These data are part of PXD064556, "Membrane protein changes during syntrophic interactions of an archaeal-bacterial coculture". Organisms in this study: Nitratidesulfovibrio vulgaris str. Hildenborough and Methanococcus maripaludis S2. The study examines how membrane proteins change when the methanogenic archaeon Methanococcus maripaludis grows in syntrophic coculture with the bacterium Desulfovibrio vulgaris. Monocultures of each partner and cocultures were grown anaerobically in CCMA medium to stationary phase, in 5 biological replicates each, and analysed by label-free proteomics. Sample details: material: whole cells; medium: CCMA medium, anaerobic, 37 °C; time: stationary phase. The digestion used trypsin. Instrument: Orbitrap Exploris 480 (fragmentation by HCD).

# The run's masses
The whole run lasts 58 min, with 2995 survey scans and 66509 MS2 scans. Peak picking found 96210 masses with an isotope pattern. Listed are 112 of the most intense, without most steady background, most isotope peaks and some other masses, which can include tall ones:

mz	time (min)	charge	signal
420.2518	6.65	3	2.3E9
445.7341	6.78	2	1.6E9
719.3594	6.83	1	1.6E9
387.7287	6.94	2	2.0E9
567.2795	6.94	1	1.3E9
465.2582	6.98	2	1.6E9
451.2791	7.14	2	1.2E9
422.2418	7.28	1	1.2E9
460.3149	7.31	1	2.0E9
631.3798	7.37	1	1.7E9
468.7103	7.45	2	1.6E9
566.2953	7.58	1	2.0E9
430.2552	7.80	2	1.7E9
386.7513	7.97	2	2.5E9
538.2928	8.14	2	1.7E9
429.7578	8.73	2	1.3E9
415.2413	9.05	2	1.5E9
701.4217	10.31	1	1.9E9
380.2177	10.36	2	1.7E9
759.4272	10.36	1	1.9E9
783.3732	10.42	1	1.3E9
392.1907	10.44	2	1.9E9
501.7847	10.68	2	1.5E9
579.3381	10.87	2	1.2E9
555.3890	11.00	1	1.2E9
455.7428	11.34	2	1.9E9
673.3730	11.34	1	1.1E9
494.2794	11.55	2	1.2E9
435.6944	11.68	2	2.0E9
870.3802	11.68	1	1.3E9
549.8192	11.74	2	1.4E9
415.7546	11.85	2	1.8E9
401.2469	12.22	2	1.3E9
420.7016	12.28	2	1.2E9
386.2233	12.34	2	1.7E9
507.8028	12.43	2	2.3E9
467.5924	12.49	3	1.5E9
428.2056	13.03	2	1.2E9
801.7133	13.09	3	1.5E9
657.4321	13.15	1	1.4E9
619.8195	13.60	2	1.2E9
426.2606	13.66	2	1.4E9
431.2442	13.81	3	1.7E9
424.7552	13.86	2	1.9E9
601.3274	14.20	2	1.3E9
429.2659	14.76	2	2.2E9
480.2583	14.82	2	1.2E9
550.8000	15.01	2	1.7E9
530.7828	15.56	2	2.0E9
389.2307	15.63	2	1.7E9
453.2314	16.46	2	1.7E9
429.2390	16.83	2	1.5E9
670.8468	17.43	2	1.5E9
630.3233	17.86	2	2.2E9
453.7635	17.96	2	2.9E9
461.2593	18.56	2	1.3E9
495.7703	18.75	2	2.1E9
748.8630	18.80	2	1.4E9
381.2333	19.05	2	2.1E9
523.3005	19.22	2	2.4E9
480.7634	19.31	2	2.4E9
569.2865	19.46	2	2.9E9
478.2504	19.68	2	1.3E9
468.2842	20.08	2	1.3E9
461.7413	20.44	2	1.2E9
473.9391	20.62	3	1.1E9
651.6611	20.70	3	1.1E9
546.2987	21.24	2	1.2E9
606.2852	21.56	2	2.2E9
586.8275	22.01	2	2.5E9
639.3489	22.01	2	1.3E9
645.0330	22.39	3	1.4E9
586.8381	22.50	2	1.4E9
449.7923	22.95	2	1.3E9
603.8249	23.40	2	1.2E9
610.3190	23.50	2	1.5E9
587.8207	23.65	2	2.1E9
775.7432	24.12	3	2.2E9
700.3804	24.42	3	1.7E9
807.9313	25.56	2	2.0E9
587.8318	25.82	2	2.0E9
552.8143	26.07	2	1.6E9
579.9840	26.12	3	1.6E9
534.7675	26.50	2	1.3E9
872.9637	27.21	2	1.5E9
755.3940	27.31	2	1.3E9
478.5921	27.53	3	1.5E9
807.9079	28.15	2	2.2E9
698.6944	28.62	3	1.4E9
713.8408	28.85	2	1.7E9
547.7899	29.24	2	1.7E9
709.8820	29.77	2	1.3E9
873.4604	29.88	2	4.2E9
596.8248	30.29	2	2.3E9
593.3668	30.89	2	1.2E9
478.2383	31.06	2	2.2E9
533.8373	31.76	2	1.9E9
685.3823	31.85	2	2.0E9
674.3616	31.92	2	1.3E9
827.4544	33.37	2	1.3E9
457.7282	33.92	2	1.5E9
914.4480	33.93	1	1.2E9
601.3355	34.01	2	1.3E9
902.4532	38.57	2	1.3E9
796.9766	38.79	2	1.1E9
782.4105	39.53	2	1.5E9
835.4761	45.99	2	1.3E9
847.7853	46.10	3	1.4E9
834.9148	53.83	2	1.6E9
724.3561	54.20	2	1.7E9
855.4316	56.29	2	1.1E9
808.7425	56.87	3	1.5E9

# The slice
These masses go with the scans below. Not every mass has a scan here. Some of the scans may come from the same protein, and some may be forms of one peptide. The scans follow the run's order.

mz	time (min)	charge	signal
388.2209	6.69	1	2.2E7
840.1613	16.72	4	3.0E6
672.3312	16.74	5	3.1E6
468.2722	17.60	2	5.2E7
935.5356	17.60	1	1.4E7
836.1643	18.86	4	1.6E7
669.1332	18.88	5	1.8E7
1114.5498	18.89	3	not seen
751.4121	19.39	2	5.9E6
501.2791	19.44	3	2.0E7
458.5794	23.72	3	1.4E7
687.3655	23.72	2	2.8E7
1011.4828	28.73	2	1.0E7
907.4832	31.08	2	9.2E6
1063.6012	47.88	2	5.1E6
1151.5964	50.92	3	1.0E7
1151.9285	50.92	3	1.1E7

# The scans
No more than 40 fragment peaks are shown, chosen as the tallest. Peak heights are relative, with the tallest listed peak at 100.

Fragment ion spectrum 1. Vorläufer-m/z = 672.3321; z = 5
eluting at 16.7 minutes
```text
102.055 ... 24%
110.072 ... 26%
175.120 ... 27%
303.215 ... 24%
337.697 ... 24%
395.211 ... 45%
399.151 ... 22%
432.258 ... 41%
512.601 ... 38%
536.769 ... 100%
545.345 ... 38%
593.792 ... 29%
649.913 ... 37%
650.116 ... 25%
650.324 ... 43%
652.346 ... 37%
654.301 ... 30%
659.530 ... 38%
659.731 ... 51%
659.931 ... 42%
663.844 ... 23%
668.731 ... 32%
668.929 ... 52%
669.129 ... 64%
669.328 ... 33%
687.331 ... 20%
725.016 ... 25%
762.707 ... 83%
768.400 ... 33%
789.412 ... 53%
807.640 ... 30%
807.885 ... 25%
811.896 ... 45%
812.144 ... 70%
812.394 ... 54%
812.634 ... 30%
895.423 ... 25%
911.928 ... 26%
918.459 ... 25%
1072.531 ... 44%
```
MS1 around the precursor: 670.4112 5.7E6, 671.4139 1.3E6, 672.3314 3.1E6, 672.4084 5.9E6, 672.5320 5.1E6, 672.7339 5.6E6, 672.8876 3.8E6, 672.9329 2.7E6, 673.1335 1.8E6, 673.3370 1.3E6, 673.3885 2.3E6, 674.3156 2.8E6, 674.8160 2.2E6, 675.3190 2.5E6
What each peak is:
* 175.120 = y1
* 303.215 = y2
* 432.258 = y3
* 545.345 = y4
* 337.697 = y5^2
* 789.412 = y6
* 395.211 = y6^2
* 918.459 = y7
* 1072.531 = y9
* 536.769 = y9^2
* 593.792 = y10^2
* 768.400 = y13^2
* 512.601 = y13^3
* 652.346 = b7
* 911.928 = b17^2
* 762.707 = b21^3
* 895.423 = b25^3
* 659.530 = precursor-64^5
* 668.731 = precursor-18^5
* 668.929 = precursor-17^5
* 399.151 = int. PGED
* 102.055 = immonium E
* 110.072 = immonium H
* 659.731 = precursor-64^5 iso1
* 659.931 = precursor-64^5 iso2
* 669.129 = precursor-17^5 iso1
* 669.328 = precursor-17^5 iso2
Best hit: IGSSHGIIM[+15.9949]DNSDKDHVHVLNPGEDEIEKR
Confidence in the match: probable
Alternatives: none
From: Uncharacterized protein (MMP0760, Q6LZ69, Methanococcus maripaludis)

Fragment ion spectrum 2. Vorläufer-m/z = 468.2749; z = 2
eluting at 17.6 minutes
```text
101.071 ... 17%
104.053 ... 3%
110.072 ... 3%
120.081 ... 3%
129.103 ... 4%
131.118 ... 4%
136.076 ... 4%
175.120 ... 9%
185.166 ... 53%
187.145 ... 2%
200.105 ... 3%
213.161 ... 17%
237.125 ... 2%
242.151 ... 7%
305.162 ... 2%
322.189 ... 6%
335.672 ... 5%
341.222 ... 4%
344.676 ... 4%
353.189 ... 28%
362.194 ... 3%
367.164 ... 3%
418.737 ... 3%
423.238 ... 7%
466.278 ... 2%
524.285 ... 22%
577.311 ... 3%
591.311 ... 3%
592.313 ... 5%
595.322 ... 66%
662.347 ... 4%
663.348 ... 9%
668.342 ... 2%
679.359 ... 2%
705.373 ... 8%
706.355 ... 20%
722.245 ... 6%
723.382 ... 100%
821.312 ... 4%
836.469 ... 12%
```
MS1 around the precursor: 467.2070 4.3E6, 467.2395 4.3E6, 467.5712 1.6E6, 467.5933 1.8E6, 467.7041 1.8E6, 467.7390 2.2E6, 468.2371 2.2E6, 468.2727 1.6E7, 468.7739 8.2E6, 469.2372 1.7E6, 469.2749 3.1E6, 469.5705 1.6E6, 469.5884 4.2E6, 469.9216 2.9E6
What each peak is:
* 175.120 = y1
* 322.189 = y2
* 423.238 = y3
* 524.285 = y4
* 595.322 = y5
* 723.382 = y6
* 362.194 = y6^2
* 836.469 = y7
* 418.737 = y7^2
* 213.161 = b2
* 341.222 = b3
* 305.162 = y2-17
* 577.311 = y5-18
* 705.373 = y6-18
* 706.355 = y6-17
* 353.189 = y6-18^2
* 185.166 = a2
* 200.105 = int. QA
* 242.151 = int. LQ
* 101.071 = immonium Q
* 120.081 = immonium F
Best hit: VLQATTFR
Confidence in the match: confident
Alternatives: none
From: Uncharacterized protein (DVU_0255, Q72FF9, Nitratidesulfovibrio vulgaris)

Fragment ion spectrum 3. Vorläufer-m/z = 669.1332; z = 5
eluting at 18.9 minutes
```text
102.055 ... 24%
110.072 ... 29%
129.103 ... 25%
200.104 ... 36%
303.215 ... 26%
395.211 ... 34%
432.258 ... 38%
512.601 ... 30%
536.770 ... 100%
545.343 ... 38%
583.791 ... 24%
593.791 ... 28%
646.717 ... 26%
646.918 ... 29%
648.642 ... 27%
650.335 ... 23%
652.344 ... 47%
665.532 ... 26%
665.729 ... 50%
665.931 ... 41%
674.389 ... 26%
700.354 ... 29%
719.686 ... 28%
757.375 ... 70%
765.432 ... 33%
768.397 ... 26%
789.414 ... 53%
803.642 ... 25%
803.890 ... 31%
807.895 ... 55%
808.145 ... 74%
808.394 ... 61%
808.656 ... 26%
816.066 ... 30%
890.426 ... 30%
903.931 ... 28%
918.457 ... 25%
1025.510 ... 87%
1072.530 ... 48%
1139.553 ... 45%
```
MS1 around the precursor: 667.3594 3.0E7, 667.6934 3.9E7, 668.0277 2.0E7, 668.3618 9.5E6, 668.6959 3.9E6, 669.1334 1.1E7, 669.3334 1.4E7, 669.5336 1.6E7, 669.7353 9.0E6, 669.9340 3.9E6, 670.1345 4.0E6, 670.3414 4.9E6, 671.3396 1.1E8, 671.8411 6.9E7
Against scan 1, the neutral mass is about 15.99 Da lighter. Recurring here: scan 1's y6, y6^2, y7, y9, y9^2, y10^2, y13^2 and y13^3. Shifted by that mass, divided by the ion's charge: scan 1's b17^2 to 903.931, b21^3 to 757.375.
What each peak is:
* 303.215 = y2
* 432.258 = y3
* 545.343 = y4
* 674.389 = y5
* 789.414 = y6
* 395.211 = y6^2
* 918.457 = y7
* 1072.530 = y9
* 536.770 = y9^2
* 593.791 = y10^2
* 650.335 = y11^2
* 768.397 = y13^2
* 512.601 = y13^3
* 816.066 = y21^3
* 652.344 = b7
* 765.432 = b8
* 903.931 = b17^2
* 648.642 = b18^3
* 757.375 = b21^3
* 665.532 = precursor-18^5
* 665.729 = precursor-17^5
* 102.055 = immonium E
* 110.072 = immonium H
* 665.931 = precursor-17^5 iso1
Best hit: IGSSHGIIMDNSDKDHVHVLNPGEDEIEKR
Confidence in the match: probable
Alternatives: none
From: Uncharacterized protein (MMP0760, Q6LZ69, Methanococcus maripaludis)

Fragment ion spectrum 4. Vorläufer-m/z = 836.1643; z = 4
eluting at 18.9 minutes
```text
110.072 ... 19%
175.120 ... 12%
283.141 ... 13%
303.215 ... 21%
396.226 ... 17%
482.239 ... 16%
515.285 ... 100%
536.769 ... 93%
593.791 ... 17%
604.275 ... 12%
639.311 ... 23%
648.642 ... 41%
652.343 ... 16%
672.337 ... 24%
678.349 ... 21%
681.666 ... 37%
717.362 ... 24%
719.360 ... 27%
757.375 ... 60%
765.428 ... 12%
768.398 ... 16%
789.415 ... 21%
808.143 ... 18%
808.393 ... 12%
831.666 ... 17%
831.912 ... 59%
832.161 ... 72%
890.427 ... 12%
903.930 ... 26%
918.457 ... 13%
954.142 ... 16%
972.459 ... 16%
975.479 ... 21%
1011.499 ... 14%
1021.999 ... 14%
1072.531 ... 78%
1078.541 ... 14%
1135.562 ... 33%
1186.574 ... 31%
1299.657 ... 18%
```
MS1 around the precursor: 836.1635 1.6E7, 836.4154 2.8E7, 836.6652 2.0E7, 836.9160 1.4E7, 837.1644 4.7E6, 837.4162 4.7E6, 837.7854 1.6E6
Same neutral mass as scan 3, at another charge and at about the same time. Shared peaks include that scan's b21^3, y2, y6, y7, y9, y9^2, y10^2 and y13^2.
What each peak is:
* 175.120 = y1
* 303.215 = y2
* 789.415 = y6
* 918.457 = y7
* 975.479 = y8
* 1072.531 = y9
* 536.769 = y9^2
* 1186.574 = y10
* 593.791 = y10^2
* 1299.657 = y11
* 768.398 = y13^2
* 954.142 = y25^3
* 482.239 = b5
* 652.343 = b7
* 765.428 = b8
* 1011.499 = b10
* 903.930 = b17^2
* 972.459 = b18^2
* 648.642 = b18^3
* 1021.999 = b19^2
* 681.666 = b19^3
* 1078.541 = b20^2
* 719.360 = b20^3
* 1135.562 = b21^2
* 757.375 = b21^3
* 831.666 = precursor-18^4
* 831.912 = precursor-17^4
* 110.072 = immonium H
* 832.161 = precursor-17^4 iso1
Best hit: IGSSHGIIMDNSDKDHVHVLNPGEDEIEKR
Confidence in the match: confident
Alternatives: none
From: Uncharacterized protein (MMP0760, Q6LZ69, Methanococcus maripaludis)

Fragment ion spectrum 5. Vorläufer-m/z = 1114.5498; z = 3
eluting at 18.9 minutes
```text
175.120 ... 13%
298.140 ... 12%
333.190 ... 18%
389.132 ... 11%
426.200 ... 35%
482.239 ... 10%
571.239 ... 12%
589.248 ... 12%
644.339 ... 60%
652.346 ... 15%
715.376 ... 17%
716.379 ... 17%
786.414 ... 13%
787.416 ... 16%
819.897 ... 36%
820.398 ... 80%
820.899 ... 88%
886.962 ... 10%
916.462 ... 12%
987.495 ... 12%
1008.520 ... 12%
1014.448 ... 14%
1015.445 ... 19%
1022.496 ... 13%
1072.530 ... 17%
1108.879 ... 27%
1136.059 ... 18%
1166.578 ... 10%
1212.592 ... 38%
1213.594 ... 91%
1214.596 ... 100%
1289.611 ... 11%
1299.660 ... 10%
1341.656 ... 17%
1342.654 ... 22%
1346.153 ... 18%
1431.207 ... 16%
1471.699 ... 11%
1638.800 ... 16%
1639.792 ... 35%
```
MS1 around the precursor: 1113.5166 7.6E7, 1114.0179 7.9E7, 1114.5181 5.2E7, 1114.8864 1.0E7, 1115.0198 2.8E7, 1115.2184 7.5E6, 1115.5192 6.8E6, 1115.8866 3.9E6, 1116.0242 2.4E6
Same neutral mass as scan 4, in a different charge state and at about the same time. The peaks in common include scan 4's b5, b7, y1, y9 and y11.
What each peak is:
* 175.120 = y1
* 1072.530 = y9
* 1299.660 = y11
* 482.239 = b5
* 652.346 = b7
* 1212.592 = b23^2
* 1214.596 = y21-18^2
* 1108.879 = precursor-17^3
Best hit: IGSSHGIIMDNSDKDHVHVLNPGEDEIEKR
Confidence in the match: possible
Alternatives: none
From: Uncharacterized protein (MMP0760, Q6LZ69, Methanococcus maripaludis), if the peptide is right
Probable second peptide in the scan: SISDGEPAEQPEAEAAPVDASR/2 at m/z 1113.52, with y3 333.190, b6 589.248, y6 644.339, y7 715.376, y8 786.414, b10 1014.448

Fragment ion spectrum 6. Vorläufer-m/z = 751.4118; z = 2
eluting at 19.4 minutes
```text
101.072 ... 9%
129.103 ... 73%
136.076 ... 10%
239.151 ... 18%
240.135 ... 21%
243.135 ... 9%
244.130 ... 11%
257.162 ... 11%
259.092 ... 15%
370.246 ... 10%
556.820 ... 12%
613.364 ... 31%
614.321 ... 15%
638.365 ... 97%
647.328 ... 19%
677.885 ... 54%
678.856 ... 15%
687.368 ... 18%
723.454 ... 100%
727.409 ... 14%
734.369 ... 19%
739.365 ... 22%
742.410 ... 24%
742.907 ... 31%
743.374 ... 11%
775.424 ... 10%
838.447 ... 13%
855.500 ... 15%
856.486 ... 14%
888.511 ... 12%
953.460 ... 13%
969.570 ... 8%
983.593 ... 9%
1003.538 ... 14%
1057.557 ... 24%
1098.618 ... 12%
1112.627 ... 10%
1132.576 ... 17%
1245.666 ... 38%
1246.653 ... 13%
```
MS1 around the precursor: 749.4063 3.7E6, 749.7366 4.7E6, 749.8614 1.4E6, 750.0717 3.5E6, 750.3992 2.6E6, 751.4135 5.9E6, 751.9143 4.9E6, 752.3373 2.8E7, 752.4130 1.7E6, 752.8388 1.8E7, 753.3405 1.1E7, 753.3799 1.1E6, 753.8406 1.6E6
What each peak is:
* 647.328 = y5
* 775.424 = y6
* 888.511 = y7
* 1003.538 = y8
* 1132.576 = y9
* 1245.666 = y10
* 687.368 = y11^2
* 257.162 = b2
* 370.246 = b3
* 614.321 = b5
* 727.409 = b6
* 855.500 = b7
* 983.593 = b8
* 1112.627 = b9
* 556.820 = b9^2
* 613.364 = b10^2
* 677.885 = b11^2
* 259.092 = y2-18
* 678.856 = y11-17^2
* 239.151 = b2-18
* 240.135 = b2-17
* 742.410 = precursor-18^2
* 742.907 = precursor-17^2
* 243.135 = int. LE
* 101.072 = immonium Q
Best hit: KQLEDLKKELEE
Confidence in the match: confident
Alternatives: none
From: Uncharacterized protein (MMP0760, Q6LZ69, Methanococcus maripaludis)

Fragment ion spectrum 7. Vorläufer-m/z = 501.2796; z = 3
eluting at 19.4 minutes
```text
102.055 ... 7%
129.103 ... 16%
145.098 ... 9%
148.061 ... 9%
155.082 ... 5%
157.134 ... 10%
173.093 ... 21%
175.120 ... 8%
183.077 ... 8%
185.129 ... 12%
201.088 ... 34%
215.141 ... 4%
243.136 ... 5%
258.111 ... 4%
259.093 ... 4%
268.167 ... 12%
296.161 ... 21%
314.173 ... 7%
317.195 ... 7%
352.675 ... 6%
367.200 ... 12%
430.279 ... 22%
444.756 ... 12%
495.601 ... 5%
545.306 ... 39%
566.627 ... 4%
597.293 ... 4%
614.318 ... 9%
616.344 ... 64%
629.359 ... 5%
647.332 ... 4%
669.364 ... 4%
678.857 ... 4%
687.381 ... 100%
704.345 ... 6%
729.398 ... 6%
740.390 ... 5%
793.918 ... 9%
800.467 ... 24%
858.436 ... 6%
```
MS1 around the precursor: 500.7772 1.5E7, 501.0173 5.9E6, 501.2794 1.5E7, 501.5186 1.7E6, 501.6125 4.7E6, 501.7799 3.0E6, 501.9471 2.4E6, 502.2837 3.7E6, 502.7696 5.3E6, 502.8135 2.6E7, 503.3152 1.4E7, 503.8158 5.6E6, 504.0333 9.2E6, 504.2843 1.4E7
What each peak is: -
Best hit: no peptide assigned
Part of the spectrum fits: EAIAADLAAR/2 at m/z 500.78, with y1 175.120, b2 201.088, b3 314.173, y3 317.195, y4 430.279, y5 545.306, y6 616.344, y7 687.381, y8 800.467

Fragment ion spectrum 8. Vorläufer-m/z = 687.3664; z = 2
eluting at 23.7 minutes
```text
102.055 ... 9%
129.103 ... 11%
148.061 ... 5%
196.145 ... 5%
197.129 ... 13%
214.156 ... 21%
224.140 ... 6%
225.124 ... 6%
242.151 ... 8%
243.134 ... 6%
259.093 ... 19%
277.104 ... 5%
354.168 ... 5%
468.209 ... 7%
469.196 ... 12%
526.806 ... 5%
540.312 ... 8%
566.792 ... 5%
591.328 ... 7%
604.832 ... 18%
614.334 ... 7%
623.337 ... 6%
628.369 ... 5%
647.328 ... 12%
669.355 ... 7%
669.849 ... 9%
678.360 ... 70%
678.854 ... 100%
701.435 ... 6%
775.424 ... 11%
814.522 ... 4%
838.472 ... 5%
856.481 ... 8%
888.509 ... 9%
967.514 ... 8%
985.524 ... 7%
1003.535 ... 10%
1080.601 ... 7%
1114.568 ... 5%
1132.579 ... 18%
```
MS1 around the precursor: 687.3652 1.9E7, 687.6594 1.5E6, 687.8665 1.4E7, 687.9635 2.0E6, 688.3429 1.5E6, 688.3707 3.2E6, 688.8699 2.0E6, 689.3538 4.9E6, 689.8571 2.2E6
Against scan 6, this peptide measures about 128.09 Da lighter. The peaks in common include scan 6's y5, y6, y7, y8 and y9. Moved by the same mass, divided by the ion's charge: that scan's b3 to 242.151 (b2 here), y11^2 to 623.337 (y10^2 here).
What each peak is:
* 148.061 = y1
* 277.104 = y2
* 647.328 = y5
* 775.424 = y6
* 888.509 = y7
* 1003.535 = y8
* 1132.579 = y9
* 566.792 = y9^2
* 623.337 = y10^2
* 242.151 = b2
* 259.093 = y2-18
* 985.524 = y8-18
* 1114.568 = y9-18
* 614.334 = y10-18^2
* 224.140 = b2-18
* 225.124 = b2-17
* 354.168 = b3-17
* 468.209 = b4-18
* 469.196 = b4-17
* 838.472 = b7-17
* 967.514 = b8-17
* 1080.601 = b9-17
* 540.312 = b9-18^2
* 604.832 = b10-18^2
* 214.156 = a2
* 678.360 = precursor-18^2
* 678.854 = precursor-17^2
* 243.134 = int. LE
* 102.055 = immonium E
Best hit: QLEDLKKELEE
Confidence in the match: confident
Alternatives: none
From: Uncharacterized protein (MMP0760, Q6LZ69, Methanococcus maripaludis)

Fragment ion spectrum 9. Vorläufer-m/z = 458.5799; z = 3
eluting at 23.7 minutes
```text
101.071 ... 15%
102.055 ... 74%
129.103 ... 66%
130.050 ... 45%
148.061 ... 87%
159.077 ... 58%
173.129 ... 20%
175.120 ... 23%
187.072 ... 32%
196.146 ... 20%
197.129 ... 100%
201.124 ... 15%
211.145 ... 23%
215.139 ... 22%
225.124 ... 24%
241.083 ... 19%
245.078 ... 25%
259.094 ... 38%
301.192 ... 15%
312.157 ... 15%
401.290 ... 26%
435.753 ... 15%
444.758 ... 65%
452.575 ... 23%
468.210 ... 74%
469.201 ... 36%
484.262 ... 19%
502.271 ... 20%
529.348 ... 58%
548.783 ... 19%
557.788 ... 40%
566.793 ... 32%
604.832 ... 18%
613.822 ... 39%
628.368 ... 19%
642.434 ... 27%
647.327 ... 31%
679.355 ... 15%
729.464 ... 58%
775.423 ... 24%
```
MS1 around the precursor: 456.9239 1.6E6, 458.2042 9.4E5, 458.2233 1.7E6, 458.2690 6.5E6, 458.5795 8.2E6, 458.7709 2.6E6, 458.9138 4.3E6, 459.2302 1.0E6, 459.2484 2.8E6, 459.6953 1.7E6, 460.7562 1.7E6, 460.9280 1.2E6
Same neutral mass as scan 8, at another charge and at about the same time. Shared peaks include scan 8's y1, y5, y6 and y9^2.
What each peak is:
* 148.061 = y1
* 647.327 = y5
* 775.423 = y6
* 444.758 = y7^2
* 502.271 = y8^2
* 566.793 = y9^2
* 130.050 = y1-18
* 259.094 = y2-18
* 435.753 = y7-18^2
* 557.788 = y9-18^2
* 225.124 = b2-17
* 468.210 = b4-18
* 484.262 = b8-17^2
* 604.832 = b10-18^2
* 101.071 = a1
* 452.575 = precursor-18^3
* 245.078 = int. ED
* 102.055 = immonium E
Best hit: QLEDLKKELEE
Confidence in the match: confident
Alternatives: none
From: Uncharacterized protein (MMP0760, Q6LZ69, Methanococcus maripaludis)
Probable second peptide in the scan: DASLQIIR/2 at m/z 458.27, with y1 175.120, b2 187.072, y3 401.290, y4 529.348, y5 642.434, y6 729.464

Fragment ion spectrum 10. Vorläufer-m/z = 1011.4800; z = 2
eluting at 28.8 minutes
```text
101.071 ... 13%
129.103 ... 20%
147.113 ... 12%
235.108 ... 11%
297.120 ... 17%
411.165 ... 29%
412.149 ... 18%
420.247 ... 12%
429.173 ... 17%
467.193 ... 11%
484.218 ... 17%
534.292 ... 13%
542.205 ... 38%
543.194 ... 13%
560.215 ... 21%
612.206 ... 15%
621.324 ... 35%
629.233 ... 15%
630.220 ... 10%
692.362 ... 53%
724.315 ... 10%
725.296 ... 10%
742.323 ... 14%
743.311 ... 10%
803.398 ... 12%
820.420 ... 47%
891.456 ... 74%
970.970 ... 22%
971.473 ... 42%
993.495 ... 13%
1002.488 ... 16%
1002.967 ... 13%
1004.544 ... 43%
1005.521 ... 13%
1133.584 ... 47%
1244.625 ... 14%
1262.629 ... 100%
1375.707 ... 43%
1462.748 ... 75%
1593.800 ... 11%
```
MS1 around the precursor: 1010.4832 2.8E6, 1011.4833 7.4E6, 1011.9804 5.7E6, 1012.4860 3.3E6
What each peak is:
* 147.113 = y1
* 420.247 = y4
* 534.292 = y5
* 621.324 = y6
* 692.362 = y7
* 820.420 = y8
* 891.456 = y9
* 1004.544 = y10
* 1133.584 = y11
* 1262.629 = y12
* 1375.707 = y13
* 1462.748 = y14
* 1593.800 = y15
* 429.173 = b4
* 560.215 = b5
* 129.103 = y1-18
* 803.398 = y8-17
* 1244.625 = y12-18
* 297.120 = b3-18
* 411.165 = b4-18
* 412.149 = b4-17
* 542.205 = b5-18
* 543.194 = b5-17
* 629.233 = b6-18
* 630.220 = b6-17
* 742.323 = b7-18
* 743.311 = b7-17
* 1002.967 = precursor-17^2
* 101.071 = immonium Q
Best hit: EGQNMSIEELAQASNSSVK
Confidence in the match: confident
Alternatives: none
From: Helix-turn-helix transcriptional regulator (H0S71_07855, A0A8T3W890, Methanococcus maripaludis)

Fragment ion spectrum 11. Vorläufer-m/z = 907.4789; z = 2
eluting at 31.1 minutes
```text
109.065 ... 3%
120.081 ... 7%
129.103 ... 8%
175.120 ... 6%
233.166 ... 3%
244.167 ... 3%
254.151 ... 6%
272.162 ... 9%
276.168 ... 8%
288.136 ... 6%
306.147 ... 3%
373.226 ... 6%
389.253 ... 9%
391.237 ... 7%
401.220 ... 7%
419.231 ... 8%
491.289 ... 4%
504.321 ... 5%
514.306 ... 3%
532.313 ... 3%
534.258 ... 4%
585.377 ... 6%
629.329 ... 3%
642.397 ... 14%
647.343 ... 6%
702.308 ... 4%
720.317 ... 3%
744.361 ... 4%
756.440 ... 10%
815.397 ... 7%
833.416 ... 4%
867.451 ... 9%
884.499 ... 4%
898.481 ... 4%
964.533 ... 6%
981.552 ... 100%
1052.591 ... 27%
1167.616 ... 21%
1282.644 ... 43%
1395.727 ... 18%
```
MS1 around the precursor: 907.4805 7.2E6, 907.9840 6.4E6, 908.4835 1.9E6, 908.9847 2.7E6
What each peak is:
* 175.120 = y1
* 276.168 = y2
* 389.253 = y3
* 585.377 = y5
* 642.397 = y6
* 756.440 = y7
* 884.499 = y8
* 981.552 = y9
* 1052.591 = y10
* 1167.616 = y11
* 1282.644 = y12
* 1395.727 = y13
* 272.162 = b3
* 419.231 = b4
* 532.313 = b5
* 647.343 = b6
* 964.533 = y9-17
* 254.151 = b3-18
* 401.220 = b4-18
* 514.306 = b5-18
* 629.329 = b6-18
* 744.361 = b7-18
* 815.397 = b8-18
* 244.167 = a3
* 391.237 = a4
* 504.321 = a5
* 898.481 = precursor-18^2
* 288.136 = int. GTF-18
* 306.147 = int. GTF
* 120.081 = immonium F
Best hit: LGTFLDDAPQNGPVLTR
Confidence in the match: confident
Alternatives: none
From: Helix-turn-helix transcriptional regulator (H0S71_07855, A0A8T3W890, Methanococcus maripaludis)

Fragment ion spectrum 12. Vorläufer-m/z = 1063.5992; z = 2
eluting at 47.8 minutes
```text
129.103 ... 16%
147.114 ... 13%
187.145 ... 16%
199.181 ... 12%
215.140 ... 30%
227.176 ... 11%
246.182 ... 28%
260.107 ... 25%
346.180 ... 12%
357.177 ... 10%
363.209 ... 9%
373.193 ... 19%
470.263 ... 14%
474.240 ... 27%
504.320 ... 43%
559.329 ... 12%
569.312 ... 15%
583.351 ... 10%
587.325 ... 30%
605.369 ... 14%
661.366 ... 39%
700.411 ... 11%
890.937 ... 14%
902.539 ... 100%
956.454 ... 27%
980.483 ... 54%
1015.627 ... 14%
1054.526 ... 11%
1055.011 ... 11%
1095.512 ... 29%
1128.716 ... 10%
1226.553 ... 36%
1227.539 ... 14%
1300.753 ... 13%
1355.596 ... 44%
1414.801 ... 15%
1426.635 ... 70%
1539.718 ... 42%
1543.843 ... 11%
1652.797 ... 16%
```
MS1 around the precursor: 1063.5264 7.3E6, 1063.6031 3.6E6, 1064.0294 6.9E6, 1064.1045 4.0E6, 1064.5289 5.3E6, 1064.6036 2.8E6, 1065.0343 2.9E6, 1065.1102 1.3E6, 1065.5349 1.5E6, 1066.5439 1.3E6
What each peak is:
* 147.114 = y1
* 504.320 = y4
* 605.369 = y5
* 902.539 = y8
* 1015.627 = y9
* 1128.716 = y10
* 1300.753 = y12
* 1414.801 = y13
* 1543.843 = y14
* 227.176 = b2
* 470.263 = b4
* 583.351 = b5
* 129.103 = y1-18
* 199.181 = a2
* 357.177 = int. IEN
Best hit: LIENLENGDLIPSLTPLFK
Confidence in the match: confident
Alternatives: none
From: Helix-turn-helix transcriptional regulator (H0S71_07855, A0A8T3W890, Methanococcus maripaludis)
Probable second peptide in the scan: TLMQLLAEMDGFDSRGDVK/2 at m/z 1063.52, with b2 215.140, y2 246.182, b3 346.180, b4 474.240, b5 587.325, y6 661.366, b6 700.411, y9 980.483, y10 1095.512, y11 1226.553, y12 1355.596, y13 1426.635, y14 1539.718, y15 1652.797

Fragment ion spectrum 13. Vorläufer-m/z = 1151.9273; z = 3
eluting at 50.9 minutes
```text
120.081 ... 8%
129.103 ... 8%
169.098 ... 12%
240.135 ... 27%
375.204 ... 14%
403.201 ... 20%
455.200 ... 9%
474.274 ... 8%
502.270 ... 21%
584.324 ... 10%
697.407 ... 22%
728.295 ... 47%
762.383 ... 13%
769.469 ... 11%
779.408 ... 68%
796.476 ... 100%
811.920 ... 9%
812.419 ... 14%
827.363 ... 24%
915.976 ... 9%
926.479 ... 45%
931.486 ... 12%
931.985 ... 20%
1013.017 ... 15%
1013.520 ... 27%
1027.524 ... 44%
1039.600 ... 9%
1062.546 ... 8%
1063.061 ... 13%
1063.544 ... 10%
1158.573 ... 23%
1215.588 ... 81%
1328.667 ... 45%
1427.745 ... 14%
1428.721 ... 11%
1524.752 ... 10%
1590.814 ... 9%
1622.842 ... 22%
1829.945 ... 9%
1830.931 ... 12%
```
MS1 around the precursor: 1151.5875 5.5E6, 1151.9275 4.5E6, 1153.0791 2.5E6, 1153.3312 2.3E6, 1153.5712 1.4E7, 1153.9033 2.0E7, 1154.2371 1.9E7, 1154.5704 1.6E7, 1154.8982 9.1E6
What each peak is:
* 779.408 = y7
* 926.479 = y8
* 1027.524 = y9
* 1158.573 = y10
* 1215.588 = y11
* 1328.667 = y12
* 1427.745 = y13
* 1590.814 = y14
* 1829.945 = y17
* 584.324 = b5
* 697.407 = b6
* 796.476 = b7
* 762.383 = b14^2
* 1622.842 = b15
* 811.920 = b15^2
* 931.486 = b18^2
* 1013.017 = b19^2
* 1062.546 = b20^2
* 1013.520 = y19-18^2
* 169.098 = int. PA
* 240.135 = int. PAA
* 403.201 = int. PAAY
* 455.200 = int. PPME
* 502.270 = int. PAAYV
* 120.081 = immonium F
* 812.419 = b15^2 iso1
* 931.985 = b18^2 iso1
Best hit: YAVLHIVPPMEGTDVPAAYVLGMTFPTSAFTR as its M+2 isotope
Confidence in the match: probable
Alternatives: none
From: Uncharacterized protein (DVU_0255, Q72FF9, Nitratidesulfovibrio vulgaris)

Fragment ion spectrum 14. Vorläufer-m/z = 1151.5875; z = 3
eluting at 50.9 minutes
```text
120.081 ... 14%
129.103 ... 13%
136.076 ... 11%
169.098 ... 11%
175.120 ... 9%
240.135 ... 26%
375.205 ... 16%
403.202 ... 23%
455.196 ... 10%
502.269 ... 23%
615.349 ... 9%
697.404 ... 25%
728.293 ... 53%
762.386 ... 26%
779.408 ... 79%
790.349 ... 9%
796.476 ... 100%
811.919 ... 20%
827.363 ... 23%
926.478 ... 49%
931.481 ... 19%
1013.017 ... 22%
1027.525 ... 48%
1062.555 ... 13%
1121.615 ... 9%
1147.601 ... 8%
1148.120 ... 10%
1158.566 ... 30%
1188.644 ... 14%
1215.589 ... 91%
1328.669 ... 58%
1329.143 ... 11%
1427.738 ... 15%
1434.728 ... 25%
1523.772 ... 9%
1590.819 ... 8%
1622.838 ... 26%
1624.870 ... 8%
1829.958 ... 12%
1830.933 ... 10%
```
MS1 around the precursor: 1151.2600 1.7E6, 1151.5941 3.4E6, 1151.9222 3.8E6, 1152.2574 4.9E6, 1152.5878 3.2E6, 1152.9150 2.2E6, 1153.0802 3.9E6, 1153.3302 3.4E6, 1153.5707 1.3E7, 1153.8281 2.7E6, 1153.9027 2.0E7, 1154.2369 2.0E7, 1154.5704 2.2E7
What each peak is:
* 175.120 = y1
* 779.408 = y7
* 926.478 = y8
* 1027.525 = y9
* 1158.566 = y10
* 1215.589 = y11
* 1328.669 = y12
* 1427.738 = y13
* 1590.819 = y14
* 1434.728 = y27^2
* 697.404 = b6
* 796.476 = b7
* 1121.615 = b10
* 1523.772 = b14
* 762.386 = b14^2
* 1622.838 = b15
* 811.919 = b15^2
* 931.481 = b18^2
* 1013.017 = b19^2
* 1062.555 = b20^2
* 1147.601 = b22^2
* 169.098 = int. PA
* 240.135 = int. PAA
* 403.202 = int. PAAY
* 455.196 = int. PPME
* 502.269 = int. PAAYV
* 615.349 = int. PAAYVL
* 120.081 = immonium F
* 136.076 = immonium Y
Best hit: YAVLHIVPPMEGTDVPAAYVLGMTFPTSAFTR as its M+1 isotope
Confidence in the match: probable
Alternatives: none
From: Uncharacterized protein (DVU_0255, Q72FF9, Nitratidesulfovibrio vulgaris)

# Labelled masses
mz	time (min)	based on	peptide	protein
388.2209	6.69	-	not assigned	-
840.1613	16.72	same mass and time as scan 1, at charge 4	IGSSHGIIM[+15.9949]DNSDKDHVHVLNPGEDEIEKR	Uncharacterized protein (Q6LZ69)
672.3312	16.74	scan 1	IGSSHGIIM[+15.9949]DNSDKDHVHVLNPGEDEIEKR	Uncharacterized protein (Q6LZ69)
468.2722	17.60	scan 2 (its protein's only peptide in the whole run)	VLQATTFR	Uncharacterized protein (Q72FF9) (rests on one peptide)
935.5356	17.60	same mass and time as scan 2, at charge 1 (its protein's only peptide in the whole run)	VLQATTFR	Uncharacterized protein (Q72FF9) (rests on one peptide)
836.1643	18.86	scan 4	IGSSHGIIMDNSDKDHVHVLNPGEDEIEKR	Uncharacterized protein (Q6LZ69)
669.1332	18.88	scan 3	IGSSHGIIMDNSDKDHVHVLNPGEDEIEKR	Uncharacterized protein (Q6LZ69)
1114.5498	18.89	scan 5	IGSSHGIIMDNSDKDHVHVLNPGEDEIEKR (uncertain)	Uncharacterized protein (Q6LZ69), if the peptide is right
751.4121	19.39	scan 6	KQLEDLKKELEE	Uncharacterized protein (Q6LZ69)
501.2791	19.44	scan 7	not assigned	-
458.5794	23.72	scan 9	QLEDLKKELEE	Uncharacterized protein (Q6LZ69)
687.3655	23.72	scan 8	QLEDLKKELEE	Uncharacterized protein (Q6LZ69)
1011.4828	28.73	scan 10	EGQNMSIEELAQASNSSVK	Helix-turn-helix transcriptional regulator (A0A8T3W890)
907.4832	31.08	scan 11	LGTFLDDAPQNGPVLTR	Helix-turn-helix transcriptional regulator (A0A8T3W890)
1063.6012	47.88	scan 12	LIENLENGDLIPSLTPLFK	Helix-turn-helix transcriptional regulator (A0A8T3W890)
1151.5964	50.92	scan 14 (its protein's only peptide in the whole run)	YAVLHIVPPMEGTDVPAAYVLGMTFPTSAFTR as its M+1 isotope	Uncharacterized protein (Q72FF9) (rests on one peptide)
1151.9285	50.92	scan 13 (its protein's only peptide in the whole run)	YAVLHIVPPMEGTDVPAAYVLGMTFPTSAFTR as its M+2 isotope	Uncharacterized protein (Q72FF9) (rests on one peptide)

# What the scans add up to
- Scans 1, 3, 4, 6, 8 and 9: 3 peptides of Uncharacterized protein (MMP0760, Q6LZ69, Methanococcus maripaludis). These scans cover residues 9-38 and 65-76 of its 76 residues. Scan 5 may belong here too.
- Scans 2, 13 and 14: 2 peptides of Uncharacterized protein (DVU_0255, Q72FF9, Nitratidesulfovibrio vulgaris). These scans cover residues 77-108 and 173-180 of its 184 residues.
- Scans 10, 11 and 12: 3 peptides of Helix-turn-helix transcriptional regulator (H0S71_07855, A0A8T3W890, Methanococcus maripaludis). These scans cover residues 16-53 and 62-78 of its 192 residues.